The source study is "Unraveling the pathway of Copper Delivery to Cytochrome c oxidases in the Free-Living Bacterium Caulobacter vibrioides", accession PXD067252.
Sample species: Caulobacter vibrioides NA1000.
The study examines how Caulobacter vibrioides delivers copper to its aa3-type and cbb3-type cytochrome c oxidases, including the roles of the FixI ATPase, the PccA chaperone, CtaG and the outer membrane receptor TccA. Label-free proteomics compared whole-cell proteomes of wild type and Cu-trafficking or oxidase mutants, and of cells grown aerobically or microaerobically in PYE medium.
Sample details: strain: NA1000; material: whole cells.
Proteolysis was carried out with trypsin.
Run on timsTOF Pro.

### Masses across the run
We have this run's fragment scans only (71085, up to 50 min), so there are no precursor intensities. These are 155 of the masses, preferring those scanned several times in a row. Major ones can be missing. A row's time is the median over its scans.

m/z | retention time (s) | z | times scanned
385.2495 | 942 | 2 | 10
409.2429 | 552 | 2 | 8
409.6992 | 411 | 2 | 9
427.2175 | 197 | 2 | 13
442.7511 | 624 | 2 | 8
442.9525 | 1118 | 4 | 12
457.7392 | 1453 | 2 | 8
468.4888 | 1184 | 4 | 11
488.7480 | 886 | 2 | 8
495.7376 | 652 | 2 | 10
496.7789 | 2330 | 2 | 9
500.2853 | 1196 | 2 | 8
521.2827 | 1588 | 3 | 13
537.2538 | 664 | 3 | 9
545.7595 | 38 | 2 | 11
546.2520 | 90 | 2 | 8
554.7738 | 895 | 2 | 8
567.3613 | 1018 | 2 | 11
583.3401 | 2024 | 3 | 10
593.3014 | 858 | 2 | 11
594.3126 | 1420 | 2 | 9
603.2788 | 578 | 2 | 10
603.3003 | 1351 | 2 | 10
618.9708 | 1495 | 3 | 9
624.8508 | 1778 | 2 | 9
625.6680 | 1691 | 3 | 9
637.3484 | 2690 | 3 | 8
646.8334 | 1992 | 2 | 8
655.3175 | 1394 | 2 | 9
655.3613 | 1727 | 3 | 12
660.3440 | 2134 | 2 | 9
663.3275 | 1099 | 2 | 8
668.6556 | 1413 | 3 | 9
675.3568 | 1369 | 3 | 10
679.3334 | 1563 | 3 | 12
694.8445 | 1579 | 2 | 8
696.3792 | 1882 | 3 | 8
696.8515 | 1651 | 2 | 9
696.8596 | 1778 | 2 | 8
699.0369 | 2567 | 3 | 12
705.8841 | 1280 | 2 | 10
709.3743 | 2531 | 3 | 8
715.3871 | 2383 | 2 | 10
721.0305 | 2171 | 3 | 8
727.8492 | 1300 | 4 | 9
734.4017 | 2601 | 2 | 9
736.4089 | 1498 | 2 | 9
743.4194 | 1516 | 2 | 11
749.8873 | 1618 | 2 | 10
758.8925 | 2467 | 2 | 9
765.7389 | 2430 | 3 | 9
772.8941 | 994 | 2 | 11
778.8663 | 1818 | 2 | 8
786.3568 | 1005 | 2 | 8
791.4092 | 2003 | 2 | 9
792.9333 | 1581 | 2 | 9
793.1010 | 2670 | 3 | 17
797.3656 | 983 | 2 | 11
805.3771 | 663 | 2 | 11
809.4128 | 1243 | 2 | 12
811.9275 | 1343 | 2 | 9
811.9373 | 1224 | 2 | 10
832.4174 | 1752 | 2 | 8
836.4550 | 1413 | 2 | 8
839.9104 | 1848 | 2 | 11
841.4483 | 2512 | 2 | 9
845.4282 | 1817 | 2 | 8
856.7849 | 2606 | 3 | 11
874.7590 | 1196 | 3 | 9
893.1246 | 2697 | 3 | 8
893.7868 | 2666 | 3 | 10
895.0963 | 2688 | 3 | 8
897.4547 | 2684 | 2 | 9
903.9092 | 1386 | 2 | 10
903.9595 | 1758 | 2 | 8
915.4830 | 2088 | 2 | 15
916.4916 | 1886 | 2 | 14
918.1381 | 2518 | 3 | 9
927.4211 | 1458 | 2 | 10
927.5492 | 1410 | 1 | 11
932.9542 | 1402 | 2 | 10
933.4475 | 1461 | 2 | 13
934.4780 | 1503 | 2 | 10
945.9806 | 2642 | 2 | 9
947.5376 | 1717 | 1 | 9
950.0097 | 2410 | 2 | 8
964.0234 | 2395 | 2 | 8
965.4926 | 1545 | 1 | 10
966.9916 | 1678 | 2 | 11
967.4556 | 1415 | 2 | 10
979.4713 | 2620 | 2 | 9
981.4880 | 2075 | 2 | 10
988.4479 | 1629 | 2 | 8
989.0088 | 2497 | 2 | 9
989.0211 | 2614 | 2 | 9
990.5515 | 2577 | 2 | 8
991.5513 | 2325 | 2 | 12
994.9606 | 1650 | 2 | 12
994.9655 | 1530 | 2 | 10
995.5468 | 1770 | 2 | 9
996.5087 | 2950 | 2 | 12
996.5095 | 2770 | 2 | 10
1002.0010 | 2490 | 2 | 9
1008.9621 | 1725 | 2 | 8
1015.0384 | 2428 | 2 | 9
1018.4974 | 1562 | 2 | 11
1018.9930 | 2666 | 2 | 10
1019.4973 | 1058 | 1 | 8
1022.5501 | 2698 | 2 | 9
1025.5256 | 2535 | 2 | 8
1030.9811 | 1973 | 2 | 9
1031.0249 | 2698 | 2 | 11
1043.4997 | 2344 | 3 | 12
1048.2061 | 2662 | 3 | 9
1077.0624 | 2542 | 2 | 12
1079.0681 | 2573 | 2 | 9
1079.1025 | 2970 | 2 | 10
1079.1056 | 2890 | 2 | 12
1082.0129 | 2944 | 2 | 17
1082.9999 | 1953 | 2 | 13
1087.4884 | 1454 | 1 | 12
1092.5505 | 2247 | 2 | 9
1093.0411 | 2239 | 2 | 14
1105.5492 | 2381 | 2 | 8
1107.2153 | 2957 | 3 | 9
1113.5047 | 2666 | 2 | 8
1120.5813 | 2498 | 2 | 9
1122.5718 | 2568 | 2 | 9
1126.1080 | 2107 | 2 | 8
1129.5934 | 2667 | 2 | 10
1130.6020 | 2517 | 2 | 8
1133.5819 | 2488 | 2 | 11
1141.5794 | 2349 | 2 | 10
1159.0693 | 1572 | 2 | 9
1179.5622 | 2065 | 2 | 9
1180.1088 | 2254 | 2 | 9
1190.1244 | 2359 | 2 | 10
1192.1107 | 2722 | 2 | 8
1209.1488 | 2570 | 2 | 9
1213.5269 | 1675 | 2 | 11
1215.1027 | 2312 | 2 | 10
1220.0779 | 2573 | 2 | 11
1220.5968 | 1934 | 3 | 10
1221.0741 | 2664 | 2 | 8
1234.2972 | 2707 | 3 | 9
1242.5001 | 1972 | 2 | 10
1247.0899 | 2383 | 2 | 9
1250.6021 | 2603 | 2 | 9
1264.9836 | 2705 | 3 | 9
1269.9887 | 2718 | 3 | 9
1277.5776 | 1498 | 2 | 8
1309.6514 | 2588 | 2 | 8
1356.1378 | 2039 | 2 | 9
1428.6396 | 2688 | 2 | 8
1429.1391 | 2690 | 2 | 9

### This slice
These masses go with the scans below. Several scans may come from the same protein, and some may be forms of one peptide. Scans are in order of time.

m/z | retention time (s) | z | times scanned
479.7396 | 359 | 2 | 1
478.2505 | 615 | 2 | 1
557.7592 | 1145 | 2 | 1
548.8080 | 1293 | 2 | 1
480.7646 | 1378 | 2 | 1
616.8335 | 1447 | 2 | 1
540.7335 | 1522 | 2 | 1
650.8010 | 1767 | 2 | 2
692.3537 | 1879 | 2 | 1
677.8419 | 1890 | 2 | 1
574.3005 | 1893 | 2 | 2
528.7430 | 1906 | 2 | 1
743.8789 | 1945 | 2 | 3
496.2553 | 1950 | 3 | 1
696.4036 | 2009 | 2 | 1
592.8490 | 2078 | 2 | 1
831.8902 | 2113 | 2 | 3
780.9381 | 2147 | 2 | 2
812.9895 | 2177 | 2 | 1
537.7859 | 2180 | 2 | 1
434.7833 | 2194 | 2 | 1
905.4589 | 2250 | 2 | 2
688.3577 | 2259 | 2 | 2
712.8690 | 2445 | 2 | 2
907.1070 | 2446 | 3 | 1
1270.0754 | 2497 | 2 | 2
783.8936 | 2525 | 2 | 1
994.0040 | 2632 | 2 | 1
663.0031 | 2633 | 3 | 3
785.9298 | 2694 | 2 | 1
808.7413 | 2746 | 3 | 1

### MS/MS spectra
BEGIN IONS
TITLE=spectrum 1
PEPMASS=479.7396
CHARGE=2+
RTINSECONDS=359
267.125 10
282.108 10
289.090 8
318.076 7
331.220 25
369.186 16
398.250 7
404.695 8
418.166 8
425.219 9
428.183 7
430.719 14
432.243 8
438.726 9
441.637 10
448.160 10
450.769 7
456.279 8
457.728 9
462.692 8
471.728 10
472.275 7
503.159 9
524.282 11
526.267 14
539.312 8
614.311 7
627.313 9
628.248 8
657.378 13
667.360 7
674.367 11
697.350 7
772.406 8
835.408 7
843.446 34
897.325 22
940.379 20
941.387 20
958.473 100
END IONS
Matches: {"DAQTPDRR": 0.90}
Source protein: DUF2491 domain-containing protein (CCNA_02449, A0A0H3C9T3)
Assignments: y2+ 331.220 | y6+ 772.406 | y7+ 843.446 | b6+ 628.248 | y4-NH3+ 526.267 | y5-NH3+ 627.313 | parent+ 958.473

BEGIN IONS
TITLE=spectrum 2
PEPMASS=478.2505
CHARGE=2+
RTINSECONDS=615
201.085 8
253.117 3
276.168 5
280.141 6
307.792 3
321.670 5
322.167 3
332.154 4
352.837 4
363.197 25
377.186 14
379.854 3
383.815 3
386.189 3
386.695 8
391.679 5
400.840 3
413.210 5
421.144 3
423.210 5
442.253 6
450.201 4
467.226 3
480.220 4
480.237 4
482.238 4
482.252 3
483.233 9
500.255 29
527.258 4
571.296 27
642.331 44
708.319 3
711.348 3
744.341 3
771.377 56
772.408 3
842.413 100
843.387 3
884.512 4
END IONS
Matches: {"IAEAAHSTR": 0.99}
Source protein: Citrate lyase beta chain/citryl-CoA lyase subunit (CCNA_03774, A0A0H3CCF9)
Assignments: y2+ 276.168 | y3+ 363.197 | y4+ 500.255 | y5+ 571.296 | y6+ 642.331 | y6++ 321.670 | y7+ 771.377 | y7++ 386.189 | y8+ 842.413 | y4-H2O+ 482.252 | y4-NH3+ 483.233 | y7-H2O++ 377.186 | int. AAH 280.141

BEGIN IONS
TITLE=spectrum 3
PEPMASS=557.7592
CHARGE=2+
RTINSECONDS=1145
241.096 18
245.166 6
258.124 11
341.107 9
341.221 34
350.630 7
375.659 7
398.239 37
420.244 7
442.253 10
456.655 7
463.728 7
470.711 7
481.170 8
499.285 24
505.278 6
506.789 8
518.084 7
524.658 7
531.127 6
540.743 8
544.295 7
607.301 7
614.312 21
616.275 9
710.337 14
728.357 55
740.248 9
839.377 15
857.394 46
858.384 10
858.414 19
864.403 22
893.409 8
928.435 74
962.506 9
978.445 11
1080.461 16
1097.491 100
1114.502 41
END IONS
Matches: {"WAENDTGPPK": 0.99}
Source protein: Oxidoreductase (CCNA_01834, A0A0H3C977)
Assignments: y3+ 341.221 | y4+ 398.239 | y5+ 499.285 | y6+ 614.312 | y7+ 728.357 | y8+ 857.394 | y9+ 928.435 | b2+ 258.124 | y7-H2O+ 710.337 | y8-H2O+ 839.377

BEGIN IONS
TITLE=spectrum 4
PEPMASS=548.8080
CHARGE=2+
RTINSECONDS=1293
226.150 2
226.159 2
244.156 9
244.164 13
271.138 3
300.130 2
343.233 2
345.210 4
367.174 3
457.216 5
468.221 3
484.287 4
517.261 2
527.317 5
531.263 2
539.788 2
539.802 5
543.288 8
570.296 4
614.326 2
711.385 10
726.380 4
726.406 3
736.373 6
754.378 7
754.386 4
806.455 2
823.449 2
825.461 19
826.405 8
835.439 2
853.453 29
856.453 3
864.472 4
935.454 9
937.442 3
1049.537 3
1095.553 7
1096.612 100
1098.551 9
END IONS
Matches: {"EGNRLPSVPK": 0.99}
Source protein: TonB-dependent receptor (CCNA_03574, A0A0H3CDQ6)
Assignments: y2+ 244.164 | y3+ 343.233 | y5+ 527.317 | y9++ 484.287 | b4+ 457.216 | b5+ 570.296 | b7+ 754.386 | b8+ 853.453 | b7-H2O+ 736.373 | b8-H2O+ 835.439 | a8+ 825.461 | parent-H2O++ 539.802 | parent+ 1096.612

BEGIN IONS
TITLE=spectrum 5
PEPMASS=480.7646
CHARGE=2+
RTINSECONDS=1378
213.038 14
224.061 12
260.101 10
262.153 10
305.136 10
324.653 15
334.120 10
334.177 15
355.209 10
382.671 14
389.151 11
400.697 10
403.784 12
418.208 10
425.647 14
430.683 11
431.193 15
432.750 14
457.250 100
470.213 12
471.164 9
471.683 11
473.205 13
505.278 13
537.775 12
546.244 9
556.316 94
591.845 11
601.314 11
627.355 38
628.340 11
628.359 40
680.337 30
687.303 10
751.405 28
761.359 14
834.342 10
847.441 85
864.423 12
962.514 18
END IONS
Matches: {"LGYAVGQPR": 0.99}
Source protein: TonB-dependent receptor (CCNA_03574, A0A0H3CDQ6)
Assignments: y4+ 457.250 | y5+ 556.316 | y6+ 627.355 | y8+ 847.441 | b3+ 334.177

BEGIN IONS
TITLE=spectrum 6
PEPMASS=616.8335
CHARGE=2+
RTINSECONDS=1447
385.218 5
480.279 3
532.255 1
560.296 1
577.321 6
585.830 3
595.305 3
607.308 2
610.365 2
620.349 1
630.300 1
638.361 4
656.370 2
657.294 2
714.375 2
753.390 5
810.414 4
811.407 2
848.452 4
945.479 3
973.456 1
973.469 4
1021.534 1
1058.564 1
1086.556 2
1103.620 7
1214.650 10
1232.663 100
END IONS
Matches: {"EVRPGVN(+0.98)GYLK": 0.99}
Source protein: TonB-dependent receptor (CCNA_03574, A0A0H3CDQ6)
Assignments: y4+ 480.279 | y5+ 595.305 | y8+ 848.452 | y10+ 1103.620 | b3+ 385.218 | b6+ 638.361 | b7+ 753.390 | b8+ 810.414 | b9+ 973.469 | b10+ 1086.556 | b6-H2O+ 620.349 | a6+ 610.365 | a9+ 945.479 | a10+ 1058.564 | parent+ 1232.663

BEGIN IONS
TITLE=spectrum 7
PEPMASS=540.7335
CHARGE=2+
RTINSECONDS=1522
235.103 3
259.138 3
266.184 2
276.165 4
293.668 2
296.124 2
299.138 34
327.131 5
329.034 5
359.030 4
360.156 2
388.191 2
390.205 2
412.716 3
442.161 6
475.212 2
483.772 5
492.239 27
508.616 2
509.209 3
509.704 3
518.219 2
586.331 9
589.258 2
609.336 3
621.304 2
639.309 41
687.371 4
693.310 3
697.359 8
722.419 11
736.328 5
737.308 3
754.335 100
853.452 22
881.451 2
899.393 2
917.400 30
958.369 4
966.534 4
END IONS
Matches: {"YYDFSETR": 0.99}
Source protein: TonB-dependent receptor (CCNA_03574, A0A0H3CDQ6)
Assignments: y2+ 276.165 | y4+ 492.239 | y5+ 639.309 | y6+ 754.335 | y7+ 917.400 | b2+ 327.131 | b3+ 442.161 | y2-NH3+ 259.138 | y4-NH3+ 475.212 | y5-H2O+ 621.304 | y6-H2O+ 736.328 | y6-NH3+ 737.308 | y7-H2O+ 899.393 | a2+ 299.138

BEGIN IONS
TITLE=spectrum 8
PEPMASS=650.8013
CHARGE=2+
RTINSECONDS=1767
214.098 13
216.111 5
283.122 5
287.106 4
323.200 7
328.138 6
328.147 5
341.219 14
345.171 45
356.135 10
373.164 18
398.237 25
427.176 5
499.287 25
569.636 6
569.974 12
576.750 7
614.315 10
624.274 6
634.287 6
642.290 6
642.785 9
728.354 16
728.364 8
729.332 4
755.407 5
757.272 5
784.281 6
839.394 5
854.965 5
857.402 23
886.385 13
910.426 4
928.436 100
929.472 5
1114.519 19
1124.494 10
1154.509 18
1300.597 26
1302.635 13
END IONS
Against scan 3, the neutral mass is about 186.08 Da heavier. Recurring here: scan 3's y3+, y4+, y5+, y6+, y7+, y8+ and y9+.
Matches: {"WWAENDTGPPK": 0.99}
Source protein: Oxidoreductase (CCNA_01834, A0A0H3C977)
Assignments: y3+ 341.219 | y4+ 398.237 | y5+ 499.287 | y6+ 614.315 | y7+ 728.354 | y8+ 857.402 | y9+ 928.436 | y10+ 1114.519 | b2+ 373.164 | y8-H2O+ 839.394 | y9-H2O+ 910.426 | a2+ 345.171 | parent-NH3++ 642.290 | parent+ 1300.597

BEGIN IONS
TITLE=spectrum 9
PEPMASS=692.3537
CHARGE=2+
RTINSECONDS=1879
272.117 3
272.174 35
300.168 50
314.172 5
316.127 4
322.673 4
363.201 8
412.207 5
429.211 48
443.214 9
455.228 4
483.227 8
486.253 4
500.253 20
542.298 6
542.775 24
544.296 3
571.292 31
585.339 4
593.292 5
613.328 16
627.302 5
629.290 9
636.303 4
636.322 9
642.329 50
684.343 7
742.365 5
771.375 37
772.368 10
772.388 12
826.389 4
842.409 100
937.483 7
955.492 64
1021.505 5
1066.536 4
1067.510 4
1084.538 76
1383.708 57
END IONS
Against scan 2, this peptide measures about 428.21 Da heavier. The peaks in common include that scan's y3+, y4+, y5+, y6+, y7+ and y8+.
Matches: {"LWEIAEAAHSTR": 0.99}
Source protein: Citrate lyase beta chain/citryl-CoA lyase subunit (CCNA_03774, A0A0H3CCF9)
Assignments: y3+ 363.201 | y4+ 500.253 | y5+ 571.292 | y6+ 642.329 | y7+ 771.375 | y8+ 842.409 | y9+ 955.492 | y10+ 1084.538 | y10++ 542.775 | b2+ 300.168 | b3+ 429.211 | b4+ 542.298 | b5+ 613.328 | b6+ 742.365 | b9+ 1021.505 | y4-NH3+ 483.227 | y9-H2O+ 937.483 | y10-H2O+ 1066.536 | y10-NH3+ 1067.510 | y11-NH3++ 627.302 | a2+ 272.174 | a5+ 585.339 | int. EIA 314.172 | int. WE 316.127 | int. EIAE 443.214

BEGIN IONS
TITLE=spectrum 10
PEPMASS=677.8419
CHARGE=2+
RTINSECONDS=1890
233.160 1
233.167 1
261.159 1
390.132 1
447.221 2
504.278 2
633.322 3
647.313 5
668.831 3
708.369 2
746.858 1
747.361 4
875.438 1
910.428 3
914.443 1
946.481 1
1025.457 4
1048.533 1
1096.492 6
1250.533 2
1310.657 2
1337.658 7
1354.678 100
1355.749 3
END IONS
Matches: {"RVEFDTMITSR": 0.60}
Source protein: Methane oxygenase, PmoA family (CCNA_01600, A0A0H3C711), if the peptide is right
Assignments: y6+ 708.369 | b5+ 647.313 | parent-H2O++ 668.831 | parent+ 1354.678
Further peaks fit a co-eluting peptide: FIADYNEISER/2 at m/z 678.82, with b2+ 261.159 | b4+ 447.221 | y4+ 504.278 | y5+ 633.322 | y6+ 747.361 | y7+ 910.428 | y8+ 1025.457 | y9+ 1096.492

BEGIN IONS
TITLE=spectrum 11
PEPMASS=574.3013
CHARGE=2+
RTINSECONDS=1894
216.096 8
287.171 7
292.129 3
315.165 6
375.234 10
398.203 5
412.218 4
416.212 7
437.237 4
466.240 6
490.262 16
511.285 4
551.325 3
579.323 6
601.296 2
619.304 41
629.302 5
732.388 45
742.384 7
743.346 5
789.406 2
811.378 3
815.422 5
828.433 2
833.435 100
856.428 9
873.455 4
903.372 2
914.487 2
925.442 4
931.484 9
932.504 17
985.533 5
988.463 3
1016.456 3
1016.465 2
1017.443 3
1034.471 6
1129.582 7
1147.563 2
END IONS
Matches: {"SGAVTLEDLSR": 0.99}
Source protein: TonB-dependent receptor (CCNA_03574, A0A0H3CDQ6)
Assignments: y3+ 375.234 | y4+ 490.262 | y5+ 619.304 | y6+ 732.388 | y7+ 833.435 | y8+ 932.504 | b3+ 216.096 | b4+ 315.165 | b5+ 416.212 | y5-H2O+ 601.296 | y7-H2O+ 815.422 | y8-H2O+ 914.487 | y9-H2O+ 985.533 | b5-H2O+ 398.203 | b6-H2O+ 511.285 | a4+ 287.171

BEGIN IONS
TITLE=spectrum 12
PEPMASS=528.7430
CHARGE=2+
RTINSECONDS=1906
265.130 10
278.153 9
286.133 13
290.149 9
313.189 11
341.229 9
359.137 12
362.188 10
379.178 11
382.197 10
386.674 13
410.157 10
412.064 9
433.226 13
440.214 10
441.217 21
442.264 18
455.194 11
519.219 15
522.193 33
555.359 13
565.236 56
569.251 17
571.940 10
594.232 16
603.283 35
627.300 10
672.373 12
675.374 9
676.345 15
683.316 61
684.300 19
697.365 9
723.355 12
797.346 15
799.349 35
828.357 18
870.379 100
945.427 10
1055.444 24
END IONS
Matches: {"SVADGWYMK": 0.99}
Source protein: Methane oxygenase, PmoA family (CCNA_01600, A0A0H3C711)
Assignments: y2+ 278.153 | y3+ 441.217 | y4+ 627.300 | y6+ 799.349 | y7+ 870.379 | int. DGW 359.137

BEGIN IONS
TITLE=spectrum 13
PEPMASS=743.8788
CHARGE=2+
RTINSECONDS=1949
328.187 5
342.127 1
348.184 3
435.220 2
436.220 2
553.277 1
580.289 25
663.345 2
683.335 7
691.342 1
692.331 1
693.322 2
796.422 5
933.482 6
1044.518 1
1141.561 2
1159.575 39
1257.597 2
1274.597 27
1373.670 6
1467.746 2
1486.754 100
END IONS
Matches: {"LVDPEHLTFSSGGK": 0.99}
Source protein: Methane oxygenase, PmoA family (CCNA_01600, A0A0H3C711)
Assignments: y4+ 348.184 | y5+ 435.220 | y7+ 683.335 | y8+ 796.422 | y9+ 933.482 | y11+ 1159.575 | y11++ 580.289 | y12+ 1274.597 | y13+ 1373.670 | b3+ 328.187 | b6+ 691.342 | y10-H2O+ 1044.518 | y11-H2O+ 1141.561 | a6+ 663.345 | parent+ 1486.754 | int. DPE 342.127

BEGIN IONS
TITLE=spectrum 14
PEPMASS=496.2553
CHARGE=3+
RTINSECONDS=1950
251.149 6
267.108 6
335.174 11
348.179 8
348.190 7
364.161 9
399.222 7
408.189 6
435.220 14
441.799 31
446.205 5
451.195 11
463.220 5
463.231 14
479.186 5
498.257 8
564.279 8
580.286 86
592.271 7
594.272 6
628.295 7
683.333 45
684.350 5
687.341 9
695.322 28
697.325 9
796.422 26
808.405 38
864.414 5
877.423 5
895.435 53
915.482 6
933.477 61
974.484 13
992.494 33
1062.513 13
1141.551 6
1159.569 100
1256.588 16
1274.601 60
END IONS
Same neutral mass as scan 13, in a different charge state and at about the same time. The peaks in common include scan 13's y4+, y5+, y7+, y8+, y9+, y11+, y11++ and y12+.
Matches: {"LVDPEHLTFSSGGK": 0.99}
Source protein: Methane oxygenase, PmoA family (CCNA_01600, A0A0H3C711)
Assignments: y4+ 348.190 | y5+ 435.220 | y7+ 683.333 | y8+ 796.422 | y9+ 933.477 | y10+ 1062.513 | y11+ 1159.569 | y11++ 580.286 | y12+ 1274.601 | y13++ 687.341 | y6-H2O+ 564.279 | y9-H2O+ 915.482 | y11-H2O+ 1141.551 | y12-H2O+ 1256.588 | int. HL 251.149 | int. EH 267.108 | int. PEH 364.161 | int. DPEH 479.186

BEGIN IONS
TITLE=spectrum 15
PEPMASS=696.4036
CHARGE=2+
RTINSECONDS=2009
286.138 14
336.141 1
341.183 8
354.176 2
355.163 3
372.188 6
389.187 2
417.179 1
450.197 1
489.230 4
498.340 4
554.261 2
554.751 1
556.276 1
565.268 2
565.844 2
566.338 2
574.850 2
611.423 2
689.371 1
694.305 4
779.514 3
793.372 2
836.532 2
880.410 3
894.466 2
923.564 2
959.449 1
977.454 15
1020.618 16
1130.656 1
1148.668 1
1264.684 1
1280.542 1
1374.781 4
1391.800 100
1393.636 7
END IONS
Matches: {"KDQPSGPALPIIR": 0.99}
Source protein: DUF2491 domain-containing protein (CCNA_02449, A0A0H3C9T3)
Assignments: y4+ 498.340 | y5+ 611.423 | y7+ 779.514 | y8+ 836.532 | y9+ 923.564 | y10+ 1020.618 | y11+ 1148.668 | b3+ 372.188 | b5+ 556.276 | b9+ 894.466 | y11-H2O+ 1130.656 | b3-H2O+ 354.176 | b3-NH3+ 355.163 | parent+ 1391.800
Further peaks fit a co-eluting peptide: LGDMPSVESMAEK/2 at m/z 697.32, with b3+ 286.138 | b4+ 417.179 | y5+ 565.268 | y6+ 694.305 | y7+ 793.372 | y8+ 880.410 | y9+ 977.454 | y12+ 1280.542

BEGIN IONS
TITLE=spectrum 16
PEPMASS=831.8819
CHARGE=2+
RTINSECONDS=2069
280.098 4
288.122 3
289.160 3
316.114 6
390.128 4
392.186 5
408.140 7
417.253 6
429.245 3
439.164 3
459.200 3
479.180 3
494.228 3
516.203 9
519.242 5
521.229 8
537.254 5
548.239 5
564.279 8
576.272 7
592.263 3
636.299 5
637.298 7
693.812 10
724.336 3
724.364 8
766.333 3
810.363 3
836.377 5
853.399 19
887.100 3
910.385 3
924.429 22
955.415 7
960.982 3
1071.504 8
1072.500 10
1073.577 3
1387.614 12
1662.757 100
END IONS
Matches: {"LYDEAFAEFC(+57.02)NRK": 0.99}
Source protein: Methyltransferase (CCNA_01069, A0A0H3C8J9)
Assignments: y3+ 417.253 | y5+ 724.364 | y6+ 853.399 | y7+ 924.429 | y8+ 1071.504 | y10++ 636.299 | y11++ 693.812 | b3+ 392.186 | b4+ 521.229 | b5+ 592.263 | b7+ 810.363 | y6-NH3+ 836.377 | y12-H2O++ 766.333 | parent+ 1662.757 | int. DEA 316.114 | int. YDE-H2O 390.128 | int. YDE 408.140 | int. YDEA 479.180

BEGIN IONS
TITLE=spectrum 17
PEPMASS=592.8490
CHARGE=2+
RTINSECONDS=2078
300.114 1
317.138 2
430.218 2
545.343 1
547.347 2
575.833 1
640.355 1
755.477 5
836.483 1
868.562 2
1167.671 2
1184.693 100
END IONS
Matches: {"C(+57.02)RLPLLTVGR": 0.90}
Source protein: Methyltransferase (CCNA_01069, A0A0H3C8J9)
Assignments: y5+ 545.343 | y7+ 755.477 | y8+ 868.562 | b2+ 317.138 | b3+ 430.218 | b5+ 640.355 | b2-NH3+ 300.114 | b7-H2O+ 836.483 | parent+ 1184.693

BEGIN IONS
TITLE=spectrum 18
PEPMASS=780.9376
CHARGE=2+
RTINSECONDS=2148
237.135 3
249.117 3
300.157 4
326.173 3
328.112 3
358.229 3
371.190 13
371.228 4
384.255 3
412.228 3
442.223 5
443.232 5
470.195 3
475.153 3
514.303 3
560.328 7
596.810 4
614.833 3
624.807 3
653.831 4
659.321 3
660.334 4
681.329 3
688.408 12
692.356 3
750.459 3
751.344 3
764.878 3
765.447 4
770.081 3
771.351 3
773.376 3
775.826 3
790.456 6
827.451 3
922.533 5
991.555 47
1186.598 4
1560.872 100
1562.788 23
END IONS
Matches: {"ADLAAKPGSTLLTFR": 0.70, "ADLAAKPGSTILTFR": 0.20}
The sequence fits with Ile and with Leu.
Source protein: Acetyltransferase (CCNA_00914, A0A0H3C5W8)
Assignments for the first candidate: y6+ 750.459 | y9+ 991.555 | y10++ 560.328 | b3+ 300.157 | b4+ 371.190 | b5+ 442.223 | parent+ 1560.872

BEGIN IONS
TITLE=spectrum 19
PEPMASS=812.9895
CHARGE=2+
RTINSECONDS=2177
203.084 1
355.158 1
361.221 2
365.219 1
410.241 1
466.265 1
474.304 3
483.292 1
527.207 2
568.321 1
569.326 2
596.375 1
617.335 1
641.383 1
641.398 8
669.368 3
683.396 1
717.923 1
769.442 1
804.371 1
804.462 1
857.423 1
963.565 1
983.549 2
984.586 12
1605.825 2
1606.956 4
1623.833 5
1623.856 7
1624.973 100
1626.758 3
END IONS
Matches: {"KLGQTLPTVNVISVR": 0.60}
Source protein: Oxidoreductase (CCNA_01834, A0A0H3C977), if the peptide is right
Assignments: y3+ 361.221 | y4+ 474.304 | y9+ 984.586 | b6+ 641.398 | y7-NH3+ 769.442 | y13-H2O++ 683.396 | b4-NH3+ 410.241 | parent-NH3++ 804.462 | parent+ 1624.973

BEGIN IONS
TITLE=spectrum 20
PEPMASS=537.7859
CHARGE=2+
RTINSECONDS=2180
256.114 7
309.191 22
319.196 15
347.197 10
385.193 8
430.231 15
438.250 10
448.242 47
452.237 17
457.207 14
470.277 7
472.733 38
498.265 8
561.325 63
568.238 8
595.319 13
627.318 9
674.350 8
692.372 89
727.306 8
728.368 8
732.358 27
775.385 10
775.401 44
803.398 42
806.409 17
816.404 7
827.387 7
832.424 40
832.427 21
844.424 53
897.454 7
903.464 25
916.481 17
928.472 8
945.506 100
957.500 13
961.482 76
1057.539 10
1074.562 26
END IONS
Matches: {"LWT(-18.01)MIETAK": 0.90}
Source protein: Citrate lyase beta chain/citryl-CoA lyase subunit (CCNA_03774, A0A0H3CCF9)
Assignments: y3+ 319.196 | y4+ 448.242 | y5+ 561.325 | y6+ 692.372 | y7+ 775.401 | y8+ 961.482 | b8+ 928.472 | y4-H2O+ 430.231 | y6-H2O+ 674.350 | y8-NH3++ 472.733 | parent+ 1074.562

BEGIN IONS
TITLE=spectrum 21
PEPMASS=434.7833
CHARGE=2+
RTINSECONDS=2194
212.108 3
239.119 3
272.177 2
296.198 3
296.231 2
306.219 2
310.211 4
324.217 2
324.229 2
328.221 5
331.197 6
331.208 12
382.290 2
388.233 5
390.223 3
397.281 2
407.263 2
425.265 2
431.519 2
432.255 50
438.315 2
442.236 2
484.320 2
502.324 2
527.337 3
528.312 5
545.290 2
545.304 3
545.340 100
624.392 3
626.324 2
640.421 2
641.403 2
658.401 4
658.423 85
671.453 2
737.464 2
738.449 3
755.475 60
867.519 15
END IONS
Compared with scan 17, this peptide measures about 316.13 Da lighter. Recurring here: that scan's y5+ and y7+. Moved by the same mass: that scan's b5+ to 324.229 (b3+ here).
Matches: {"LPLLTVGR": 0.99}
Source protein: Methyltransferase (CCNA_01069, A0A0H3C8J9)
Assignments: y3+ 331.208 | y4+ 432.255 | y5+ 545.340 | y6+ 658.423 | y7+ 755.475 | b3+ 324.229 | y5-NH3+ 528.312 | y6-NH3+ 641.403 | y7-H2O+ 737.464 | y7-NH3+ 738.449 | b3-H2O+ 306.219 | a3+ 296.231 | int. LLT-H2O 310.211 | int. LLT 328.221

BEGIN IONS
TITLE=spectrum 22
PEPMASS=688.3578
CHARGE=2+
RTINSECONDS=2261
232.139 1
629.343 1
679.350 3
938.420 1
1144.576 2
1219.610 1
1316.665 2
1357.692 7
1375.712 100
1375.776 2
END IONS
Matches: {"RPFVEWLTDGR": 0.90}
Source protein: Abortive infection protein (CCNA_00718, A0A0H3C4F9)
Assignments: y2+ 232.139 | y10+ 1219.610 | b5+ 629.343 | b9+ 1144.576 | parent-H2O++ 679.350 | parent+ 1375.712

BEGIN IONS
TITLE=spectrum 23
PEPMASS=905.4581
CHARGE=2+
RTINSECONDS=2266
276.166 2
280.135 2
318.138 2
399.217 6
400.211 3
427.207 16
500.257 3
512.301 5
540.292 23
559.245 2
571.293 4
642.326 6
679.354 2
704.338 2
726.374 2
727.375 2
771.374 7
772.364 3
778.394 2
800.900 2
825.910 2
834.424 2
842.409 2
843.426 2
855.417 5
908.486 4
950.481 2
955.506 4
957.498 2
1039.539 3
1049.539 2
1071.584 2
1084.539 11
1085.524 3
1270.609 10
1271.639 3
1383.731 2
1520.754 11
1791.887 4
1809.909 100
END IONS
Relative to scan 9, the neutral mass is about 426.21 Da heavier. Recurring here: that scan's y4+, y5+, y6+, y7+, y8+, y9+ and y10+. Moved by the same mass: that scan's b2+ to 726.374 (b6+ here), b3+ to 855.417 (b7+ here), b5+ to 1039.539 (b9+ here).
Matches: {"AAFHLWEIAEAAHSTR": 0.99}
Source protein: Citrate lyase beta chain/citryl-CoA lyase subunit (CCNA_03774, A0A0H3CCF9)
Assignments: y2+ 276.166 | y4+ 500.257 | y5+ 571.293 | y6+ 642.326 | y7+ 771.374 | y8+ 842.409 | y9+ 955.506 | y10+ 1084.539 | y11+ 1270.609 | y13+ 1520.754 | y14++ 834.424 | b4+ 427.207 | b5+ 540.292 | b6+ 726.374 | b7+ 855.417 | b9+ 1039.539 | y14-NH3++ 825.910 | b8-H2O+ 950.481 | a4+ 399.217 | a5+ 512.301 | parent+ 1809.909

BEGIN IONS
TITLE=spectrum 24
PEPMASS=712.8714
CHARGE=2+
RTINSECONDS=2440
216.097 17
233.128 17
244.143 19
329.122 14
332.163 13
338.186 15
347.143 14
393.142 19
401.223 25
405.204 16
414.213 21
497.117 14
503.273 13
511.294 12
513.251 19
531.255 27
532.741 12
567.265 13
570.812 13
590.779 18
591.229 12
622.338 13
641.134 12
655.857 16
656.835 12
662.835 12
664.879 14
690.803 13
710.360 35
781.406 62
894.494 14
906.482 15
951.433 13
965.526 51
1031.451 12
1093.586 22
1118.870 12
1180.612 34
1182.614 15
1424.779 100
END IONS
Matches: {"MLSGAALAWSVYR": 0.99}
Source protein: Abortive infection protein (CCNA_00718, A0A0H3C4F9)
Assignments: y2+ 338.186 | y5+ 710.360 | y6+ 781.406 | y7+ 894.494 | y8+ 965.526 | y10+ 1093.586 | y11+ 1180.612 | b3+ 332.163 | b6+ 531.255 | b6-H2O+ 513.251

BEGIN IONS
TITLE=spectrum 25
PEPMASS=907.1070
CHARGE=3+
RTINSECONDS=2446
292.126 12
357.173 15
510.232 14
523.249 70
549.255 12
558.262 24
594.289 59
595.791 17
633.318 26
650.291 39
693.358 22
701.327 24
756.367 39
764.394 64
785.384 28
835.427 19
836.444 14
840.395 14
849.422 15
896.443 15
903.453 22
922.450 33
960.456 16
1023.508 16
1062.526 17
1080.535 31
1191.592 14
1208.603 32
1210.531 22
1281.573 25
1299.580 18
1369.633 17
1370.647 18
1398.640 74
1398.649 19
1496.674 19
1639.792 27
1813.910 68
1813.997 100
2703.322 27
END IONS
Matches: {"LPTTGYDTYTDAVLGAGTSAAVAN(+0.98)GFGK": 0.85}
Source protein: TonB-dependent receptor (CCNA_03574, A0A0H3CDQ6)
Assignments: y5+ 523.249 | y6+ 594.289 | y7+ 693.358 | y8+ 764.394 | y9+ 835.427 | y10+ 922.450 | y11+ 1023.508 | y12+ 1080.535 | y14+ 1208.603 | b6+ 633.318 | b12+ 1299.580 | b13+ 1398.640 | b16+ 1639.792 | y12-H2O+ 1062.526 | y14-H2O++ 595.791 | b11-H2O+ 1210.531 | b12-H2O+ 1281.573 | a13+ 1370.647

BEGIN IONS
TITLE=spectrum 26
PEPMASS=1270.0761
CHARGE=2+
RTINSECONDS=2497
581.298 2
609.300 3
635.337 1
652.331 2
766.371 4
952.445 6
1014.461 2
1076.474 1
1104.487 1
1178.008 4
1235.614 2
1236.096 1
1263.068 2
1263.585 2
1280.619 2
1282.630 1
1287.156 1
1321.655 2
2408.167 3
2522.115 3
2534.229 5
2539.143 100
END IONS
Matches: {"AIFGGYQNYDDETLWNYEGGVK": 0.90}
Source protein: TonB-dependent receptor (CCNA_03574, A0A0H3CDQ6)
Assignments: y6+ 652.331 | y7+ 766.371 | y8+ 952.445 | y19++ 1104.487 | y20++ 1178.008 | b6+ 609.300 | b9+ 1014.461 | parent+ 2539.143

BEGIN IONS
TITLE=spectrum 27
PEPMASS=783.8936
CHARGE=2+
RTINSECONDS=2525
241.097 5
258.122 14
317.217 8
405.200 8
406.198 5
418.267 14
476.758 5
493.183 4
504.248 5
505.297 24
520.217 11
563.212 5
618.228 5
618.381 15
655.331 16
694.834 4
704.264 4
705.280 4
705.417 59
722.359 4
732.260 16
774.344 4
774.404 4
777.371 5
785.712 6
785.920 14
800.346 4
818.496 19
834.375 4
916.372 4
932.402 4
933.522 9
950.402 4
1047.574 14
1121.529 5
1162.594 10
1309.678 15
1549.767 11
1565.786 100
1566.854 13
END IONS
Matches: {"WAFDNDISLSTLGK": 0.99}
Source protein: Oxidoreductase (CCNA_01834, A0A0H3C977)
Assignments: y3+ 317.217 | y4+ 418.267 | y5+ 505.297 | y6+ 618.381 | y7+ 705.417 | y8+ 818.496 | y9+ 933.522 | y10+ 1047.574 | y11+ 1162.594 | y12+ 1309.678 | y12++ 655.331 | b2+ 258.122 | b4+ 520.217 | b6-NH3+ 732.260

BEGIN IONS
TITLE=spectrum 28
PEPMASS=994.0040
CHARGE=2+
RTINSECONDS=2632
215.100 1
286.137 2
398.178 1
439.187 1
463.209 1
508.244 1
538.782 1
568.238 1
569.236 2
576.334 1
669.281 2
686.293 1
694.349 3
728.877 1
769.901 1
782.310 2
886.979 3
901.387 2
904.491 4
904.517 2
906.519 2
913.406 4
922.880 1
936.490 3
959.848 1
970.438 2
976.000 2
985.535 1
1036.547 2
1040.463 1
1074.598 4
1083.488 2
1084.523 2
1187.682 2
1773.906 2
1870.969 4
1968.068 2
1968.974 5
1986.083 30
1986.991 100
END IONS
Matches: {"DVSHETMIGLPLSVGEFR": 0.99}
Source protein: DUF2491 domain-containing protein (CCNA_02449, A0A0H3C9T3)
Assignments: y4+ 508.244 | y6+ 694.349 | y8+ 904.491 | y10+ 1074.598 | y11+ 1187.682 | y17++ 936.490 | b2+ 215.100 | b4+ 439.187 | b5+ 568.238 | b6+ 669.281 | b8+ 913.406 | b9+ 970.438 | b7-H2O+ 782.310 | parent+ 1986.991

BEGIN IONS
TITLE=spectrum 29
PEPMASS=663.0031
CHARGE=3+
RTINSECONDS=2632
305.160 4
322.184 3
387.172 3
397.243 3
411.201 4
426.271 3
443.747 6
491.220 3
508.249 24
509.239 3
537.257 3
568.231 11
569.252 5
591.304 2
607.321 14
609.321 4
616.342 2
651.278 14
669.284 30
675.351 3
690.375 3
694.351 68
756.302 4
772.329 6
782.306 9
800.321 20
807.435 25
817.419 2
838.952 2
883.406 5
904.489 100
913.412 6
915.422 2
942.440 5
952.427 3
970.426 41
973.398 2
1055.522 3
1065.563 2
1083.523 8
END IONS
The same neutral mass as scan 28, in a different charge state and at about the same time. Shared peaks include that scan's b5+, b6+, b8+, b9+, y4+, y6+ and y8+.
Matches: {"DVSHETMIGLPLSVGEFR": 0.99}
Source protein: DUF2491 domain-containing protein (CCNA_02449, A0A0H3C9T3)
Assignments: y2+ 322.184 | y4+ 508.249 | y5+ 607.321 | y6+ 694.351 | y7+ 807.435 | y8+ 904.489 | b5+ 568.231 | b6+ 669.284 | b7+ 800.321 | b8+ 913.412 | b9+ 970.426 | b10+ 1083.523 | y2-NH3+ 305.160 | y4-NH3+ 491.220 | y8-H2O++ 443.747 | b6-H2O+ 651.278 | b7-H2O+ 782.306 | b9-H2O+ 952.427 | a7+ 772.329 | a9+ 942.440 | a10+ 1055.522 | int. PLSV 397.243

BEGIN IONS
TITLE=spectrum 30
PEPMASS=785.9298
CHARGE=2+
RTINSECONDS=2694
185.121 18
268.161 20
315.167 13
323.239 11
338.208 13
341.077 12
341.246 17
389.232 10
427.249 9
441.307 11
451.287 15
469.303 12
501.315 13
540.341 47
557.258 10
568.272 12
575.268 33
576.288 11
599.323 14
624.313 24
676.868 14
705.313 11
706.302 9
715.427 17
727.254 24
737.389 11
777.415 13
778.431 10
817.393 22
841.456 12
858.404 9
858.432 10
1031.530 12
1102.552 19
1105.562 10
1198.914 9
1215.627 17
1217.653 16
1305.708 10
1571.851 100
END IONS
Matches: {"ELLLALTLEPEDSK": 0.90}
Source protein: DUF2491 domain-containing protein (CCNA_02449, A0A0H3C9T3)
Assignments: y5+ 575.268 | y7+ 817.393 | y9+ 1031.530 | y10+ 1102.552 | y11+ 1215.627 | b4+ 469.303 | b5+ 540.341 | y5-H2O+ 557.258 | y11-H2O++ 599.323 | b3-H2O+ 338.208 | b4-H2O+ 451.287 | a4+ 441.307 | parent-NH3++ 777.415

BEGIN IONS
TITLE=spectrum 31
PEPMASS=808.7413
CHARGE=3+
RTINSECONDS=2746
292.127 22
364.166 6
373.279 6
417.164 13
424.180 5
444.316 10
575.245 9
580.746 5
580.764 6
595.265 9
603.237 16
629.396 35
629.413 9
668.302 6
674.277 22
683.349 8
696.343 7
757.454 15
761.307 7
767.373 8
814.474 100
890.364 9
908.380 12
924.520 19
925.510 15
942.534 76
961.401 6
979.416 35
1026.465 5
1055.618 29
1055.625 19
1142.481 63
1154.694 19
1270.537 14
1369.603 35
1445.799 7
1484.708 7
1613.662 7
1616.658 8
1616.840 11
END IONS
Matches: {"TAEDWASFAYQVLQGQGQAIIK": 0.99}
Source protein: Methyltransferase (CCNA_01069, A0A0H3C8J9)
Assignments: y3+ 373.279 | y4+ 444.316 | y6+ 629.396 | y7+ 757.454 | y8+ 814.474 | y9+ 942.534 | y10+ 1055.618 | y11+ 1154.694 | y13+ 1445.799 | b4+ 417.164 | b5+ 603.237 | b6+ 674.277 | b7+ 761.307 | b8+ 908.380 | b9+ 979.416 | b10+ 1142.481 | b11+ 1270.537 | b12+ 1369.603 | y9-NH3+ 925.510 | b8-H2O+ 890.364 | b9-H2O+ 961.401 | a5+ 575.245 | int. YQ 292.127

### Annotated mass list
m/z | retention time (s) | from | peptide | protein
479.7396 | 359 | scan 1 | DAQTPDRR | DUF2491 domain-containing protein (A0A0H3C9T3)
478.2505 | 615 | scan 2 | IAEAAHSTR | Citrate lyase beta chain/citryl-CoA lyase subunit (A0A0H3CCF9)
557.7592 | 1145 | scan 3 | WAENDTGPPK | Oxidoreductase (A0A0H3C977)
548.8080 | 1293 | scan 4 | EGNRLPSVPK | TonB-dependent receptor (A0A0H3CDQ6)
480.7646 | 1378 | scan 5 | LGYAVGQPR | TonB-dependent receptor (A0A0H3CDQ6)
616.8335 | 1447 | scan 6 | EVRPGVN(+0.98)GYLK | TonB-dependent receptor (A0A0H3CDQ6)
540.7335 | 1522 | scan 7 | YYDFSETR | TonB-dependent receptor (A0A0H3CDQ6)
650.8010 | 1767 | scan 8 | WWAENDTGPPK | Oxidoreductase (A0A0H3C977)
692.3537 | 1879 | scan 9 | LWEIAEAAHSTR | Citrate lyase beta chain/citryl-CoA lyase subunit (A0A0H3CCF9)
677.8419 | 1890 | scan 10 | RVEFDTMITSR (uncertain) | Methane oxygenase, PmoA family (A0A0H3C711), if the peptide is right
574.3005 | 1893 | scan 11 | SGAVTLEDLSR | TonB-dependent receptor (A0A0H3CDQ6)
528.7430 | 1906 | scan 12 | SVADGWYMK | Methane oxygenase, PmoA family (A0A0H3C711)
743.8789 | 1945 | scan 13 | LVDPEHLTFSSGGK | Methane oxygenase, PmoA family (A0A0H3C711)
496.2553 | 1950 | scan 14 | LVDPEHLTFSSGGK | Methane oxygenase, PmoA family (A0A0H3C711)
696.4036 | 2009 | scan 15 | KDQPSGPALPIIR | DUF2491 domain-containing protein (A0A0H3C9T3)
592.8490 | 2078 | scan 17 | C(+57.02)RLPLLTVGR | Methyltransferase (A0A0H3C8J9)
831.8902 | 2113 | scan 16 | LYDEAFAEFC(+57.02)NRK | Methyltransferase (A0A0H3C8J9)
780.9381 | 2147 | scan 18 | ADLAAKPGSTLLTFR (I or L uncertain) | Acetyltransferase (A0A0H3C5W8)
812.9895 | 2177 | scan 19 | KLGQTLPTVNVISVR (uncertain) | Oxidoreductase (A0A0H3C977), if the peptide is right
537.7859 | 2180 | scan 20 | LWT(-18.01)MIETAK | Citrate lyase beta chain/citryl-CoA lyase subunit (A0A0H3CCF9)
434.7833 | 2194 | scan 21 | LPLLTVGR | Methyltransferase (A0A0H3C8J9)
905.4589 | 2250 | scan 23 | AAFHLWEIAEAAHSTR | Citrate lyase beta chain/citryl-CoA lyase subunit (A0A0H3CCF9)
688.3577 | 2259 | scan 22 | RPFVEWLTDGR | Abortive infection protein (A0A0H3C4F9)
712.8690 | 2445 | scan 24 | MLSGAALAWSVYR | Abortive infection protein (A0A0H3C4F9)
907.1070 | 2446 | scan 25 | LPTTGYDTYTDAVLGAGTSAAVAN(+0.98)GFGK | TonB-dependent receptor (A0A0H3CDQ6)
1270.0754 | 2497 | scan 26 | AIFGGYQNYDDETLWNYEGGVK | TonB-dependent receptor (A0A0H3CDQ6)
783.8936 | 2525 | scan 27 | WAFDNDISLSTLGK | Oxidoreductase (A0A0H3C977)
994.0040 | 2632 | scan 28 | DVSHETMIGLPLSVGEFR | DUF2491 domain-containing protein (A0A0H3C9T3)
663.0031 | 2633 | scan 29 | DVSHETMIGLPLSVGEFR | DUF2491 domain-containing protein (A0A0H3C9T3)
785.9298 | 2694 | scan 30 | ELLLALTLEPEDSK | DUF2491 domain-containing protein (A0A0H3C9T3)
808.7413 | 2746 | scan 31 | TAEDWASFAYQVLQGQGQAIIK | Methyltransferase (A0A0H3C8J9)

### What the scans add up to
- Scans 1, 15, 28, 29 and 30: 4 peptides of DUF2491 domain-containing protein (CCNA_02449, A0A0H3C9T3). These scans cover residues 11-23, 159-166 and 185-216 of its 217 residues.
- Scans 2, 9, 20 and 23: 4 peptides of Citrate lyase beta chain/citryl-CoA lyase subunit (CCNA_03774, A0A0H3CCF9). These scans cover residues 123-147 of its 295 residues.
- Scans 3, 8 and 27: 3 peptides of Oxidoreductase (CCNA_01834, A0A0H3C977). These scans cover residues 571-584 and 596-606 of its 840 residues. Scan 19 may belong here too.
- Scans 4, 5, 6, 7, 11, 25 and 26: 7 peptides of TonB-dependent receptor (CCNA_03574, A0A0H3CDQ6). These scans cover residues 76-86, 416-443, 479-486, 553-574, 661-670, 682-692 and 782-790 of its 800 residues.
- Scans 12, 13 and 14: 2 peptides of Methane oxygenase, PmoA family (CCNA_01600, A0A0H3C711). These scans cover residues 106-114 and 202-215 of its 302 residues. Scan 10 may belong here too.
- Scans 16, 17, 21 and 31: 4 peptides of Methyltransferase (CCNA_01069, A0A0H3C8J9). These scans cover residues 28-37, 94-106 and 456-477 of its 511 residues.
- Scans 22 and 24: 2 peptides of Abortive infection protein (CCNA_00718, A0A0H3C4F9). These scans cover residues 90-100 and 211-223 of its 298 residues.